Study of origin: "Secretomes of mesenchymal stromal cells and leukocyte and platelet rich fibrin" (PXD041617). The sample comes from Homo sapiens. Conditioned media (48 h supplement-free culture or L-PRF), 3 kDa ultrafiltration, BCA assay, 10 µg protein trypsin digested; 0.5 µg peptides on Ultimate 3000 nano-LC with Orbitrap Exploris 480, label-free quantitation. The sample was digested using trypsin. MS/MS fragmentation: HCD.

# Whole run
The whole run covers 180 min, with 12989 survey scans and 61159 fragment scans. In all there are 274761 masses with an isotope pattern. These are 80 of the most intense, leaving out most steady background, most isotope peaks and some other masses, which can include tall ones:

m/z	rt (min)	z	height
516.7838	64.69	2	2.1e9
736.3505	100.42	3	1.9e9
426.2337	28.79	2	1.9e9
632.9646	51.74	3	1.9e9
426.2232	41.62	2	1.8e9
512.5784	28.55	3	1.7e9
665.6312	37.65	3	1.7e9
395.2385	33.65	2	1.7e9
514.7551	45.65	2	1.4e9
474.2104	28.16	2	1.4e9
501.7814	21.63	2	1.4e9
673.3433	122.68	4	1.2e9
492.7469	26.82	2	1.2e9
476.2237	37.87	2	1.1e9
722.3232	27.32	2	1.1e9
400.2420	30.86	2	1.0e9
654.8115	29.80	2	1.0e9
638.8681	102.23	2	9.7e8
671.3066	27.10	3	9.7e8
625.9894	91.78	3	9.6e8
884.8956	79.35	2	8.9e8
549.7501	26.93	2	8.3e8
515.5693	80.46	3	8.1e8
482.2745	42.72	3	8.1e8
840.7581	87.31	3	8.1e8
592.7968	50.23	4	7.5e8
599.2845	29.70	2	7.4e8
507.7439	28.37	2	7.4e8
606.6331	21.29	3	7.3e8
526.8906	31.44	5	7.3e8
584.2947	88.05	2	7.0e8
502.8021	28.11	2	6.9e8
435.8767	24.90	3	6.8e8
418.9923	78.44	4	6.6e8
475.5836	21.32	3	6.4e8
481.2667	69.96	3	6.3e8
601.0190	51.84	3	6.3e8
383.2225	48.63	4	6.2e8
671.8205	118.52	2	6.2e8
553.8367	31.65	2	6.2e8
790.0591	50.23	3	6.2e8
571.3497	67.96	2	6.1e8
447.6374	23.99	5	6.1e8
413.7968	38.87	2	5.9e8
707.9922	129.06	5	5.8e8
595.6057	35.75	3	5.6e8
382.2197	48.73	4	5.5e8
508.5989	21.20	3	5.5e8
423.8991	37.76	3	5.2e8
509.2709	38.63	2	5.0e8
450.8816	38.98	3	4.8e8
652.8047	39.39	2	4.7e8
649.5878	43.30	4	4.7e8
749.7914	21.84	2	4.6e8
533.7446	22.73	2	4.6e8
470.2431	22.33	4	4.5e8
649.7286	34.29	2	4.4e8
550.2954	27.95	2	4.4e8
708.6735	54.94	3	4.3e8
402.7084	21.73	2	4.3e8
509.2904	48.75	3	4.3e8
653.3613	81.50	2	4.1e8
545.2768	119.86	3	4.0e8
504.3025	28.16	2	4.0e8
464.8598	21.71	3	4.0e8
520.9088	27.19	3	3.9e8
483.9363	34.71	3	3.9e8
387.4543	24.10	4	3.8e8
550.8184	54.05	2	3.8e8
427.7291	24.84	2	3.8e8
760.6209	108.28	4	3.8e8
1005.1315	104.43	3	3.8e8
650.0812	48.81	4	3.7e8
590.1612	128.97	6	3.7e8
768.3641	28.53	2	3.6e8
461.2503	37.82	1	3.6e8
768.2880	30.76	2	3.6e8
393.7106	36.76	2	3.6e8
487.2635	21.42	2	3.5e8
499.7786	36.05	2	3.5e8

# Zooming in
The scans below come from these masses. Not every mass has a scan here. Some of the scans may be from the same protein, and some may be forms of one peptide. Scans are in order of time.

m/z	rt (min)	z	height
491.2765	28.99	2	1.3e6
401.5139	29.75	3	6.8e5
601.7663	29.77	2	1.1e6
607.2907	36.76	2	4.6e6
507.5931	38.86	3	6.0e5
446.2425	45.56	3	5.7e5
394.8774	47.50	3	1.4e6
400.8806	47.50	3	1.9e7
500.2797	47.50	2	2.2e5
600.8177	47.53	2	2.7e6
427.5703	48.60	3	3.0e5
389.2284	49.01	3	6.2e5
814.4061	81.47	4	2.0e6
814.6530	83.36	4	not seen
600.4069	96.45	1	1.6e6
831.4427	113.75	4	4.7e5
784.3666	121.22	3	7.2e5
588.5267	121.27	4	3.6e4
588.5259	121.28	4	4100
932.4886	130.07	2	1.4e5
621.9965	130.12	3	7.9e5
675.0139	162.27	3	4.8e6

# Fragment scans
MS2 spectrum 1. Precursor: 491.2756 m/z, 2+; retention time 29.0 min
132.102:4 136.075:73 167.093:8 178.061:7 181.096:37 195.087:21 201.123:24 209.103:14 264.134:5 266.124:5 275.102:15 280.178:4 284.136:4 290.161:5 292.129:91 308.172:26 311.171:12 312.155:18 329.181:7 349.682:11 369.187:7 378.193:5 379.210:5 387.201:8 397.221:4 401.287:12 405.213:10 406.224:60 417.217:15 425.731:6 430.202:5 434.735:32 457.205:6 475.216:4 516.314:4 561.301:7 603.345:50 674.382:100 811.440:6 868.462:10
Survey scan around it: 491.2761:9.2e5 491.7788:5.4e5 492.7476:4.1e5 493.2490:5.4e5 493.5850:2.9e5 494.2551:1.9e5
Likeliest peptide: LGHASDRII (confidence 99%)
Protein: Transketolase (TKT, P29401)
Peak assignments: y_1 at 132.102, y_3 at 401.287, y_4 at 516.314, y_5 at 603.345, y_6 at 674.382, y_7 at 811.440, y_7²⁺ at 406.224, y_8 at 868.462, y_8²⁺ at 434.735, b_3 at 308.172, b_4 at 379.210, b_7²⁺ at 369.187, b_8²⁺ at 425.731, y_6-NH3²⁺ at 329.181, y_7-H2O²⁺ at 397.221, b_3-H2O at 290.161, b_8-NH3²⁺ at 417.217, a_3 at 280.178, internal GH-CO at 167.093, internal GH at 195.087, internal HA at 209.103, internal GHA at 266.124, internal ASDR at 430.202

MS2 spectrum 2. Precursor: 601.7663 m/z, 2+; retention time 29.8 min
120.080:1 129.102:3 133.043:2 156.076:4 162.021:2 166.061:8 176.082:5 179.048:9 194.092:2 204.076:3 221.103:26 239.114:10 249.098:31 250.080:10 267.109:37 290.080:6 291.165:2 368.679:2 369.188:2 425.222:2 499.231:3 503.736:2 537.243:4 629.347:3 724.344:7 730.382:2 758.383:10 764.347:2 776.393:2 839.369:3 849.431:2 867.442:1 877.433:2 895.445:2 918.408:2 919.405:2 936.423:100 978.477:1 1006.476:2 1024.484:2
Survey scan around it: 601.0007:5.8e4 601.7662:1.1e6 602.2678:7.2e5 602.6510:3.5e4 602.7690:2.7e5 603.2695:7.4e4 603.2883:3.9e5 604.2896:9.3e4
Likeliest peptide: EHPDRFIEC(cam) (confidence 99%)
Protein: Transketolase (TKT, P29401)
Peak assignments: y_1 at 179.048, y_5 at 724.344, y_6 at 839.369, y_7 at 936.423, y_8²⁺ at 537.243, b_2 at 267.109, b_7 at 895.445, b_8 at 1024.484, y_2-H2O at 290.080, y_7-H2O at 918.408, y_7-NH3 at 919.405, b_2-H2O at 249.098, b_6-H2O at 764.347, b_7-H2O at 877.433, b_8-H2O at 1006.476, b_8-H2O²⁺ at 503.736, a_2 at 239.114, a_7 at 867.442, internal PDR at 369.188, internal PDRFIE at 758.383, F immonium at 120.080, C(cam) immonium at 133.043

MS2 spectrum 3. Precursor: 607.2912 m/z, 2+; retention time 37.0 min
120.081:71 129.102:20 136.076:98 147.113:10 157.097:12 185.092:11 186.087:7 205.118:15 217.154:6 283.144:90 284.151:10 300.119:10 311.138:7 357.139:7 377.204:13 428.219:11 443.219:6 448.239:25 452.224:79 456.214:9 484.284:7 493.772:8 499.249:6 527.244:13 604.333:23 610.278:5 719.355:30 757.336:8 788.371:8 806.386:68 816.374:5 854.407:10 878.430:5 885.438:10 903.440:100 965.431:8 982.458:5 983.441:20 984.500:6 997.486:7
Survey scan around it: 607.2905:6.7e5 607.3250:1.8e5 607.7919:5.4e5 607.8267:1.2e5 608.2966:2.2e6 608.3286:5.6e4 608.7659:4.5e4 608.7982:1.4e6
Likeliest peptide: FYPSDGVATEK (confidence 99%)
Protein: Transketolase (TKT, P29401)
Peak assignments: y_1 at 147.113, y_3 at 377.204, y_4 at 448.239, y_6 at 604.333, y_7 at 719.355, y_8 at 806.386, y_9 at 903.440, y_9²⁺ at 452.224, b_2 at 311.138, y_1-H2O at 129.102, y_8-H2O at 788.371, y_9-H2O at 885.438, y_9-H2O²⁺ at 443.219, a_2 at 283.144, internal GV at 157.097, internal PS at 185.092, internal PSD at 300.119, internal PSDG at 357.139, internal PSDGVA at 527.244, F immonium at 120.081, Y immonium at 136.076

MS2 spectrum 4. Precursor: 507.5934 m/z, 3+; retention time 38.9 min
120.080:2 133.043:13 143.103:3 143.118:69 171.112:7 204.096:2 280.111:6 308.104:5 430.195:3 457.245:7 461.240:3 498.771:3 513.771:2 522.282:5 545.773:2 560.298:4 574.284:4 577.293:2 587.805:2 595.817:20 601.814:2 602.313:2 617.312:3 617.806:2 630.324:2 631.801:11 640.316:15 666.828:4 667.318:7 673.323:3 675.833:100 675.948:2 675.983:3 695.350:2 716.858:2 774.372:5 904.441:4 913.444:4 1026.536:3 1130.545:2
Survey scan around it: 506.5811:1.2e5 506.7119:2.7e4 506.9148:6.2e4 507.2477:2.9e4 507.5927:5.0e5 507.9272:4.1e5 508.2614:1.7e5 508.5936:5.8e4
Likeliest peptide: GIC(cam)FIRTSRPENA (confidence 99%)
Protein: Transketolase (TKT, P29401)
Peak assignments: y_2 at 204.096, y_4 at 430.195, y_6 at 673.323, y_7 at 774.372, y_9²⁺ at 522.282, y_10²⁺ at 595.817, y_11²⁺ at 675.833, b_2 at 171.112, y_8-NH3 at 913.444, y_9-NH3 at 1026.536, y_9-NH3²⁺ at 513.771, y_11-H2O²⁺ at 666.828, y_11-NH3²⁺ at 667.318, a_2 at 143.118, internal C(cam)F-CO at 280.111, internal C(cam)F at 308.104, internal C(cam)FIR at 577.293, F immonium at 120.080, C(cam) immonium at 133.043

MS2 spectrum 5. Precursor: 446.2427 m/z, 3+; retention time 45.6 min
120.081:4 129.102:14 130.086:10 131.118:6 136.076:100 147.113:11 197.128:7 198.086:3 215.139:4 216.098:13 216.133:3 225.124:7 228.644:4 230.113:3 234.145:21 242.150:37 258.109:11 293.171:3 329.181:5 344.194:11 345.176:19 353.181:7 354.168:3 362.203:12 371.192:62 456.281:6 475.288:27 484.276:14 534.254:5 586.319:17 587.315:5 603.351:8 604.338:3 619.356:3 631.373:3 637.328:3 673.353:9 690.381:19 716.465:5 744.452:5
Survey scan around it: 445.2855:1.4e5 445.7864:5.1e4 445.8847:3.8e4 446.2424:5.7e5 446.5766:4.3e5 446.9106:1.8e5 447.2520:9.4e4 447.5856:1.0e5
Likeliest peptide: IQEIYSQIQSK (confidence 99%)
Protein: Transketolase (TKT, P29401)
Peak assignments: y_1 at 147.113, y_2 at 234.145, y_3 at 362.203, y_4 at 475.288, y_5 at 603.351, y_6 at 690.381, b_2 at 242.150, b_3 at 371.192, b_4 at 484.276, y_1-H2O at 129.102, y_1-NH3 at 130.086, y_2-H2O at 216.133, y_3-H2O at 344.194, y_3-NH3 at 345.176, y_5-NH3 at 586.319, y_5-H2O²⁺ at 293.171, y_6-NH3 at 673.353, b_2-NH3 at 225.124, b_3-H2O at 353.181, b_3-NH3 at 354.168, a_4 at 456.281, internal SQ-H2O at 198.086, internal SQ at 216.098, internal QE-CO at 230.113, internal QE at 258.109, internal SQI at 329.181, internal QEIY at 534.254, Y immonium at 136.076

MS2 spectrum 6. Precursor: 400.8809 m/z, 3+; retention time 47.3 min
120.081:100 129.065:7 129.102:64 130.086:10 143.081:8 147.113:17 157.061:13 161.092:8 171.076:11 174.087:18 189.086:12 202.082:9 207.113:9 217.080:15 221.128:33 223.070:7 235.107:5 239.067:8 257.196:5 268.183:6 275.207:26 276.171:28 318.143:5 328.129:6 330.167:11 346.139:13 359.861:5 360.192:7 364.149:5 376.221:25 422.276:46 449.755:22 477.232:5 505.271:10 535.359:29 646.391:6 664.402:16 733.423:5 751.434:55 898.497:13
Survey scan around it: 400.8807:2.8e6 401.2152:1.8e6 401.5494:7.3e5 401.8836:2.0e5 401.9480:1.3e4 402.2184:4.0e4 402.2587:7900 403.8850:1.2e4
Likeliest peptide: NSTFSEIFKK (confidence 99%)
Protein: Transketolase (TKT, P29401)
Peak assignments: y_1 at 147.113, y_2 at 275.207, y_3 at 422.276, y_4 at 535.359, y_4²⁺ at 268.183, y_5 at 664.402, y_6 at 751.434, y_6²⁺ at 376.221, y_7 at 898.497, y_7²⁺ at 449.755, b_2 at 202.082, y_1-H2O at 129.102, y_1-NH3 at 130.086, y_2-H2O at 257.196, y_5-H2O at 646.391, y_6-H2O at 733.423, a_2 at 174.087, internal ST-CO at 161.092, internal ST-H2O at 171.076, internal ST at 189.086, internal FS-CO at 207.113, internal SE at 217.080, internal FS at 235.107, internal FK at 276.171, internal SEI at 330.167, internal FSE-H2O at 346.139, internal FSE at 364.149, internal FSEI at 477.232, F immonium at 120.081

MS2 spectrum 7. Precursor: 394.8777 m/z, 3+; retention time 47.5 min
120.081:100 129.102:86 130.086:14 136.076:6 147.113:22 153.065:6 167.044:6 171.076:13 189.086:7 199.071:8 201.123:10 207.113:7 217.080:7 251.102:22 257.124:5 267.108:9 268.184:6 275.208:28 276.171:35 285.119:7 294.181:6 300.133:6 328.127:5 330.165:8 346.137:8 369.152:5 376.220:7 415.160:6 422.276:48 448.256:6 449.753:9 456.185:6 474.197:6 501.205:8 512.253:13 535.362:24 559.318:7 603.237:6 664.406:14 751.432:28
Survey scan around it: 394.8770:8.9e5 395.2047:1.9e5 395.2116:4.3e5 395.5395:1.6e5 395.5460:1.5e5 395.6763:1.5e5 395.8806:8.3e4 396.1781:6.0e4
Compared with scan 6, this peptide measures about 18.01 Da lighter. The peaks in common include scan 6's y_2, y_3, y_4, y_4²⁺, y_5, y_6, y_6²⁺ and y_7²⁺.
Likeliest peptide: NS(-h2o)TFSEIFKK (confidence 55%); else NST(-h2o)FSEIFKK (confidence 35%)
The site of the modification is ambiguous.
Protein: Transketolase (TKT, P29401)
Peak assignments (first sequence): y_1 at 147.113, y_2 at 275.208, y_3 at 422.276, y_4 at 535.362, y_4²⁺ at 268.184, y_5 at 664.406, y_6 at 751.432, y_6²⁺ at 376.220, y_7²⁺ at 449.753, b_3 at 285.119, y_1-H2O at 129.102, y_1-NH3 at 130.086, b_2-NH3 at 167.044, b_3-H2O at 267.108, b_4-NH3 at 415.160, b_5-H2O at 501.205, a_3 at 257.124, internal S(-h2o)T-H2O at 153.065, internal S(-h2o)T at 171.076, internal SE-CO at 189.086, internal SE-H2O at 199.071, internal SE at 217.080, internal FK at 276.171, internal SEI at 330.165, F immonium at 120.081

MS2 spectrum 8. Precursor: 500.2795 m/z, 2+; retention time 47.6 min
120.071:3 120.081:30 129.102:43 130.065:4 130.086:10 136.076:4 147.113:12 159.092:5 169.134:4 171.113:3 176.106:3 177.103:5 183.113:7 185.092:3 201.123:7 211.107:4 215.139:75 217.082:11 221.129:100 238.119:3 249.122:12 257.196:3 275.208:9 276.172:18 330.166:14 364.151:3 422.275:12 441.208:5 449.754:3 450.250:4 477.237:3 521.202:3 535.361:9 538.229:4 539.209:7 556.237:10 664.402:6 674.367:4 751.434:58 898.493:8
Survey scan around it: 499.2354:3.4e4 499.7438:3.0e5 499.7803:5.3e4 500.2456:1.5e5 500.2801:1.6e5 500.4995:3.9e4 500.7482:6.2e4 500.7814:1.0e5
Relative to scan 6, this peptide measures about 201.08 Da lighter. The two peak together, so the shorter may have broken off the longer in the ion source. Recurring here: that scan's y_1, y_2, y_3, y_4, y_5, y_6, y_7 and y_7²⁺.
Likeliest peptide: TFSEIFKK (confidence 99%)
Protein: Transketolase (TKT, P29401)
Peak assignments: y_1 at 147.113, y_2 at 275.208, y_3 at 422.275, y_4 at 535.361, y_5 at 664.402, y_6 at 751.434, y_7 at 898.493, y_7²⁺ at 449.754, b_2 at 249.122, y_1-H2O at 129.102, y_1-NH3 at 130.086, y_2-H2O at 257.196, a_2 at 221.129, internal SE at 217.082, internal FK at 276.172, internal SEI at 330.166, internal FSE at 364.151, internal FSEI at 477.237, F immonium at 120.081

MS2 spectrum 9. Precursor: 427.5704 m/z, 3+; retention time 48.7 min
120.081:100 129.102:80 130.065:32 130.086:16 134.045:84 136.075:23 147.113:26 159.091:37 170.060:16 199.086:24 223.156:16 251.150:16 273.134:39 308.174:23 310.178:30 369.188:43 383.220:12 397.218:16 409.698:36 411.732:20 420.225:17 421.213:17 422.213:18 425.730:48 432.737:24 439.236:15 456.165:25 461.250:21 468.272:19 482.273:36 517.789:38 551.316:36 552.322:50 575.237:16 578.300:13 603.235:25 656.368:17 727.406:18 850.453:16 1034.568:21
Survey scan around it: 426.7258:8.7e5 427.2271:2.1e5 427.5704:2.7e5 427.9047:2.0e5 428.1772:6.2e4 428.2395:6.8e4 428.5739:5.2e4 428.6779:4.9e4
Against scan 1, this peptide measures about 299.15 Da heavier. Recurring here: that scan's b_3, b_7²⁺ and b_8²⁺.
Likeliest peptide: LGHASDRIIALD (confidence 99%)
Protein: Transketolase (TKT, P29401)
Peak assignments: y_1 at 134.045, b_3 at 308.174, b_7²⁺ at 369.188, b_8 at 850.453, b_8²⁺ at 425.730, b_9²⁺ at 482.273, b_10 at 1034.568, b_10²⁺ at 517.789

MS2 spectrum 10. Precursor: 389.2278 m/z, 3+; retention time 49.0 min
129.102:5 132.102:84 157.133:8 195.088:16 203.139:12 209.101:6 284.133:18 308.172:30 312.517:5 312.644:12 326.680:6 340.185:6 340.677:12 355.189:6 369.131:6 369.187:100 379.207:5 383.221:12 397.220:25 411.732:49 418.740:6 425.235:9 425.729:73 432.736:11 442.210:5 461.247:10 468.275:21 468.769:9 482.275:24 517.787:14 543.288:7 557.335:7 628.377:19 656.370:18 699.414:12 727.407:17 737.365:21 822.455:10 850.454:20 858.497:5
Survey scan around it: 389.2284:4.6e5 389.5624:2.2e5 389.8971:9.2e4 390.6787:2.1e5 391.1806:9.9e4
Relative to scan 9, the neutral mass is about 115.03 Da lighter. Shared peaks include that scan's b_3, b_7²⁺, b_8, b_8²⁺, b_9²⁺ and b_10²⁺.
Likeliest peptide: LGHASDRIIAL (confidence 99%)
Protein: Transketolase (TKT, P29401)
Peak assignments: y_1 at 132.102, y_2 at 203.139, y_8 at 858.497, b_3 at 308.172, b_4 at 379.207, b_7 at 737.365, b_7²⁺ at 369.187, b_8 at 850.454, b_8²⁺ at 425.729, b_9²⁺ at 482.275, b_10²⁺ at 517.787, a_8 at 822.455, prec-H2O³⁺ at 383.221, internal GH at 195.088, internal HA at 209.101

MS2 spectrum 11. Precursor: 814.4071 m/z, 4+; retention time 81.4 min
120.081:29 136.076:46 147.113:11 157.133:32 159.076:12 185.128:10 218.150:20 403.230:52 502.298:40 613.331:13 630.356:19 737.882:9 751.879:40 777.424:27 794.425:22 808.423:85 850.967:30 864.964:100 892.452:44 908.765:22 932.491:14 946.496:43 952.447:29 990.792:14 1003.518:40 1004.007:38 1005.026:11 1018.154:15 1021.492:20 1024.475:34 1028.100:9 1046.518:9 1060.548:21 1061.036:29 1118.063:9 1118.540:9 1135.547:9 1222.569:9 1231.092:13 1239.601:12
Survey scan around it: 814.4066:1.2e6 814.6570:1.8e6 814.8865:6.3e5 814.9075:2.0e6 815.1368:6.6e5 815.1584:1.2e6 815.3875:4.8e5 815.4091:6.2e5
Likeliest peptide: GIC(cam)FIRTSRPENAIIYNNNEDFQVGQAK (confidence 99%)
Protein: Transketolase (TKT, P29401)
Peak assignments: y_1 at 147.113, y_2 at 218.150, y_4 at 403.230, y_5 at 502.298, y_6 at 630.356, y_7 at 777.424, y_8 at 892.452, y_9 at 1021.492, y_10 at 1135.547, b_13²⁺ at 751.879, b_14²⁺ at 808.423, b_15²⁺ at 864.964, b_16²⁺ at 946.496, b_17²⁺ at 1003.518, b_18²⁺ at 1060.548, b_21²⁺ at 1239.601, y_6-NH3 at 613.331, b_21-NH3²⁺ at 1231.092, internal AI-CO at 157.133, internal AI at 185.128, F immonium at 120.081, Y immonium at 136.076

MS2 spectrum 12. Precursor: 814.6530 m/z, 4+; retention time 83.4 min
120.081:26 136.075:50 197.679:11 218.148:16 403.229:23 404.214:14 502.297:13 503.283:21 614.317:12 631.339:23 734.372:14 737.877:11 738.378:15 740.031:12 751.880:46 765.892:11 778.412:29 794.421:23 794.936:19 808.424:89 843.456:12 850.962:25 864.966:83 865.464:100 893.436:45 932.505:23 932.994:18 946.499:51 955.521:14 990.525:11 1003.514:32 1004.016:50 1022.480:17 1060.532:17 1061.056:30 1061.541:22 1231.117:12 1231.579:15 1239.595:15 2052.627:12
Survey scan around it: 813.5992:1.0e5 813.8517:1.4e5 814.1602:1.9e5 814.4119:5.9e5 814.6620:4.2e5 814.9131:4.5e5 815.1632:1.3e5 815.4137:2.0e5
Relative to scan 11, the neutral mass is about 0.98 Da heavier. Recurring here: that scan's b_13²⁺, b_14²⁺, b_15²⁺, b_16²⁺, b_17²⁺, b_18²⁺, b_21²⁺ and y_2. Moved by the same mass: that scan's y_4 to 404.214, y_5 to 503.283, y_6 to 631.339, y_7 to 778.412, y_8 to 893.436.
Likeliest peptide: GIC(cam)FIRTSRPENAIIYNNNEDFQVGQ(deam)AK (confidence 65%); else GIC(cam)FIRTSRPENAIIYNNNEDFQ(deam)VGQAK (confidence 20%)
The site of the modification is ambiguous.
Protein: Transketolase (TKT, P29401)
Peak assignments (first sequence): y_2 at 218.148, y_4 at 404.214, y_5 at 503.283, y_6 at 631.339, y_7 at 778.412, y_8 at 893.436, y_9 at 1022.480, b_13²⁺ at 751.880, b_14²⁺ at 808.424, b_15²⁺ at 864.966, b_16²⁺ at 946.499, b_17²⁺ at 1003.514, b_18²⁺ at 1060.532, b_21²⁺ at 1239.595, y_6-NH3 at 614.317, F immonium at 120.081, Y immonium at 136.075, b_15²⁺ 13C at 865.464, b_17²⁺ 13C at 1004.016

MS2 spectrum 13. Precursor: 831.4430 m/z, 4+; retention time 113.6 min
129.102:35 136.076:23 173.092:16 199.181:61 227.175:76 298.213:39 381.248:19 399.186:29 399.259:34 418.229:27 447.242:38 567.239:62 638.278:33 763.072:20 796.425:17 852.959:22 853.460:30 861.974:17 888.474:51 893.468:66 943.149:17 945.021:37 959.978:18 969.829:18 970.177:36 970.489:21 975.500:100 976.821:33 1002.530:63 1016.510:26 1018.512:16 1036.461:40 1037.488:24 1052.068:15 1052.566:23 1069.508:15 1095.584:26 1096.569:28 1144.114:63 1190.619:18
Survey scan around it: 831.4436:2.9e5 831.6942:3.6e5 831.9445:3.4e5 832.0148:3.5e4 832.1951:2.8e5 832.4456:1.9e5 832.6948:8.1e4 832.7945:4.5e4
Likeliest peptide: ILATPPQEDAPSVDIANIRMPSLPSYKVGDK (confidence 99%)
Protein: Transketolase (TKT, P29401)
Peak assignments: y_4 at 418.229, y_7 at 796.425, y_8 at 893.468, y_8²⁺ at 447.242, y_15²⁺ at 852.959, y_16²⁺ at 888.474, y_17²⁺ at 945.021, y_18²⁺ at 1002.530, y_19²⁺ at 1052.068, y_20²⁺ at 1095.584, y_21²⁺ at 1144.114, y_21³⁺ at 763.072, y_26³⁺ at 943.149, y_27³⁺ at 975.500, b_2 at 227.175, b_3 at 298.213, b_4 at 399.259, y_1-H2O at 129.102, b_4-H2O at 381.248, b_10-H2O at 1018.512, a_2 at 199.181, internal AT at 173.092, internal PSVD at 399.186, internal PPQED at 567.239, internal PPQEDA at 638.278, Y immonium at 136.076, y_15²⁺ 13C at 853.460, y_19²⁺ 13C at 1052.566

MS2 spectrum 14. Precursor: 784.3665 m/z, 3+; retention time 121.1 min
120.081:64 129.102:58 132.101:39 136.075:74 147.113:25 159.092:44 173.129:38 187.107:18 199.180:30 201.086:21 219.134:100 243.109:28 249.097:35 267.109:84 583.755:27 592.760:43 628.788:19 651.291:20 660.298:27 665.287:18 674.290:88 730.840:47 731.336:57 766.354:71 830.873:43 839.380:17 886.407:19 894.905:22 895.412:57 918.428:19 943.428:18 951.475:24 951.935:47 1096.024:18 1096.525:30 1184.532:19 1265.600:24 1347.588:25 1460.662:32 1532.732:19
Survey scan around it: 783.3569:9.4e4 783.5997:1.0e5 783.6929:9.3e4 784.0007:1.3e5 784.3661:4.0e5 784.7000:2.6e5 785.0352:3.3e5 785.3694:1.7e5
Likeliest peptide: EHPDRFIEC(cam)YIAEQNMVSI (confidence 99%)
Protein: Transketolase (TKT, P29401)
Peak assignments: y_1 at 132.101, y_2 at 219.134, b_2 at 267.109, b_9²⁺ at 592.760, b_10 at 1347.588, b_10²⁺ at 674.290, b_11 at 1460.662, b_11²⁺ at 730.840, b_12²⁺ at 766.354, b_13²⁺ at 830.873, b_14²⁺ at 894.905, b_15²⁺ at 951.935, b_2-H2O at 249.097, b_9-H2O²⁺ at 583.755, b_10-H2O²⁺ at 665.287, internal VS at 187.107, internal AE at 201.086, internal QN at 243.109, F immonium at 120.081, Y immonium at 136.075, b_11²⁺ 13C at 731.336

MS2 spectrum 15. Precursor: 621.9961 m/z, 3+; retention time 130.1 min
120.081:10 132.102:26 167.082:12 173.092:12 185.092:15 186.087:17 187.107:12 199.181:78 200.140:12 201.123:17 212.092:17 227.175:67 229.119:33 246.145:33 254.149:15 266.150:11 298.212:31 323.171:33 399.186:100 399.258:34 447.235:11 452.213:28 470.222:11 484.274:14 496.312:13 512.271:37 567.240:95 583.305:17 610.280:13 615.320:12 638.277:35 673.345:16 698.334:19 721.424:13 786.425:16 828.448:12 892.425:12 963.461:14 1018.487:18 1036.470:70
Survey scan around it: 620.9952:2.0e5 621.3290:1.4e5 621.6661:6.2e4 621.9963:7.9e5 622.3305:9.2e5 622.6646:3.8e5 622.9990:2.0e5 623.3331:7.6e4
Against scan 13, the neutral mass is about 1458.78 Da lighter. Recurring here: that scan's b_2, b_3 and b_4.
Likeliest peptide: ILATPPQEDAPSVDIANI (confidence 90%)
Protein: Transketolase (TKT, P29401)
Peak assignments: y_1 at 132.102, y_2 at 246.145, y_8 at 828.448, b_2 at 227.175, b_3 at 298.212, b_4 at 399.258, b_5 at 496.312, b_7 at 721.424, y_2-NH3 at 229.119, a_2 at 199.181, internal PPQ at 323.171, internal PSVD at 399.186, internal PPQE at 452.213, internal PSVDI at 512.271, internal PPQED at 567.240, internal PSVDIA at 583.305, internal PPQEDA at 638.277

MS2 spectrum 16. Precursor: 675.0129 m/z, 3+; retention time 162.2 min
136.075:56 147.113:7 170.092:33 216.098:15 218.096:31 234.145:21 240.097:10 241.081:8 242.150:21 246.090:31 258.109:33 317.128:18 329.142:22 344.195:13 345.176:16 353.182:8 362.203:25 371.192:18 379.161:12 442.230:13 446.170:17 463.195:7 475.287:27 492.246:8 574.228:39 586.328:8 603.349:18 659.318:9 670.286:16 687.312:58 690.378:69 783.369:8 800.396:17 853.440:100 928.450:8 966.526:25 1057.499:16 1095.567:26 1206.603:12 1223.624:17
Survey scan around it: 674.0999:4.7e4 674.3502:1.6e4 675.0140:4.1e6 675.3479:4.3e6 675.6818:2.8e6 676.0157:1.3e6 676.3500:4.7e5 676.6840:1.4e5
Relative to scan 5, this peptide measures about 686.31 Da heavier. Recurring here: that scan's y_1, y_2, y_3, y_4, y_5 and y_6. Shifted by that mass: that scan's b_2 to 928.450 (b_8 here), b_3 to 1057.499 (b_9 here).
Likeliest peptide: NMAEQIIQEIYSQIQSK (confidence 99%)
Protein: Transketolase (TKT, P29401)
Peak assignments: y_1 at 147.113, y_2 at 234.145, y_3 at 362.203, y_4 at 475.287, y_5 at 603.349, y_6 at 690.378, y_7 at 853.440, y_8 at 966.526, y_9 at 1095.567, y_10 at 1223.624, b_2 at 246.090, b_3 at 317.128, b_4 at 446.170, b_5 at 574.228, b_6 at 687.312, b_7 at 800.396, b_8 at 928.450, b_9 at 1057.499, y_3-H2O at 344.195, y_3-NH3 at 345.176, y_10-NH3 at 1206.603, b_6-NH3 at 670.286, b_7-NH3 at 783.369, a_2 at 218.096, a_6 at 659.318, internal SQ at 216.098, internal EQ-H2O at 240.097, internal QI at 242.150, internal EQ at 258.109, internal AEQ at 329.142, internal EQI-H2O at 353.182, internal EQI at 371.192, internal YSQ at 379.161, internal AEQI at 442.230, internal IYSQ at 492.246, Y immonium at 136.075

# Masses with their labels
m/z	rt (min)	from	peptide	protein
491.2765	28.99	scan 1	LGHASDRII	TKT
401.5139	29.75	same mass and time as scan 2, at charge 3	EHPDRFIEC(cam)	TKT
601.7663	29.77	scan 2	EHPDRFIEC(cam)	TKT
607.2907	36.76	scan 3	FYPSDGVATEK	TKT
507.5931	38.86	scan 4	GIC(cam)FIRTSRPENA	TKT
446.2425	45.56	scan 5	IQEIYSQIQSK	TKT
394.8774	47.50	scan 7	NS(-h2o)TFSEIFKK (site uncertain)	TKT
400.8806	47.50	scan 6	NSTFSEIFKK	TKT
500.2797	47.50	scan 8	TFSEIFKK	TKT
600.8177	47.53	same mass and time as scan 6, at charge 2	NSTFSEIFKK	TKT
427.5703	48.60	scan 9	LGHASDRIIALD	TKT
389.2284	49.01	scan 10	LGHASDRIIAL	TKT
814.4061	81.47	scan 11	GIC(cam)FIRTSRPENAIIYNNNEDFQVGQAK	TKT
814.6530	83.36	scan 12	GIC(cam)FIRTSRPENAIIYNNNEDFQVGQ(deam)AK (site uncertain)	TKT
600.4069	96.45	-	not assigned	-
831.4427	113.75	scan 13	ILATPPQEDAPSVDIANIRMPSLPSYKVGDK	TKT
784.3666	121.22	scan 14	EHPDRFIEC(cam)YIAEQNMVSI	TKT
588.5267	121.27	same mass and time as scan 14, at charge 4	EHPDRFIEC(cam)YIAEQNMVSI	TKT
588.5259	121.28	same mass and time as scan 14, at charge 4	EHPDRFIEC(cam)YIAEQNMVSI	TKT
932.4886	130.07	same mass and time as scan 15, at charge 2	ILATPPQEDAPSVDIANI	TKT
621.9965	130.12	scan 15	ILATPPQEDAPSVDIANI	TKT
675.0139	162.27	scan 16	NMAEQIIQEIYSQIQSK	TKT

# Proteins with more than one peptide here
- Scans 1, 2, 3, 4, 5, 6, 7, 8, 9, 10, 11, 12, 13, 14, 15 and 16: 14 peptides of Transketolase (TKT, P29401). These scans cover residues 265-281, 284-314, 328-339, 344-372, 446-456 and 466-493 of its 623 residues.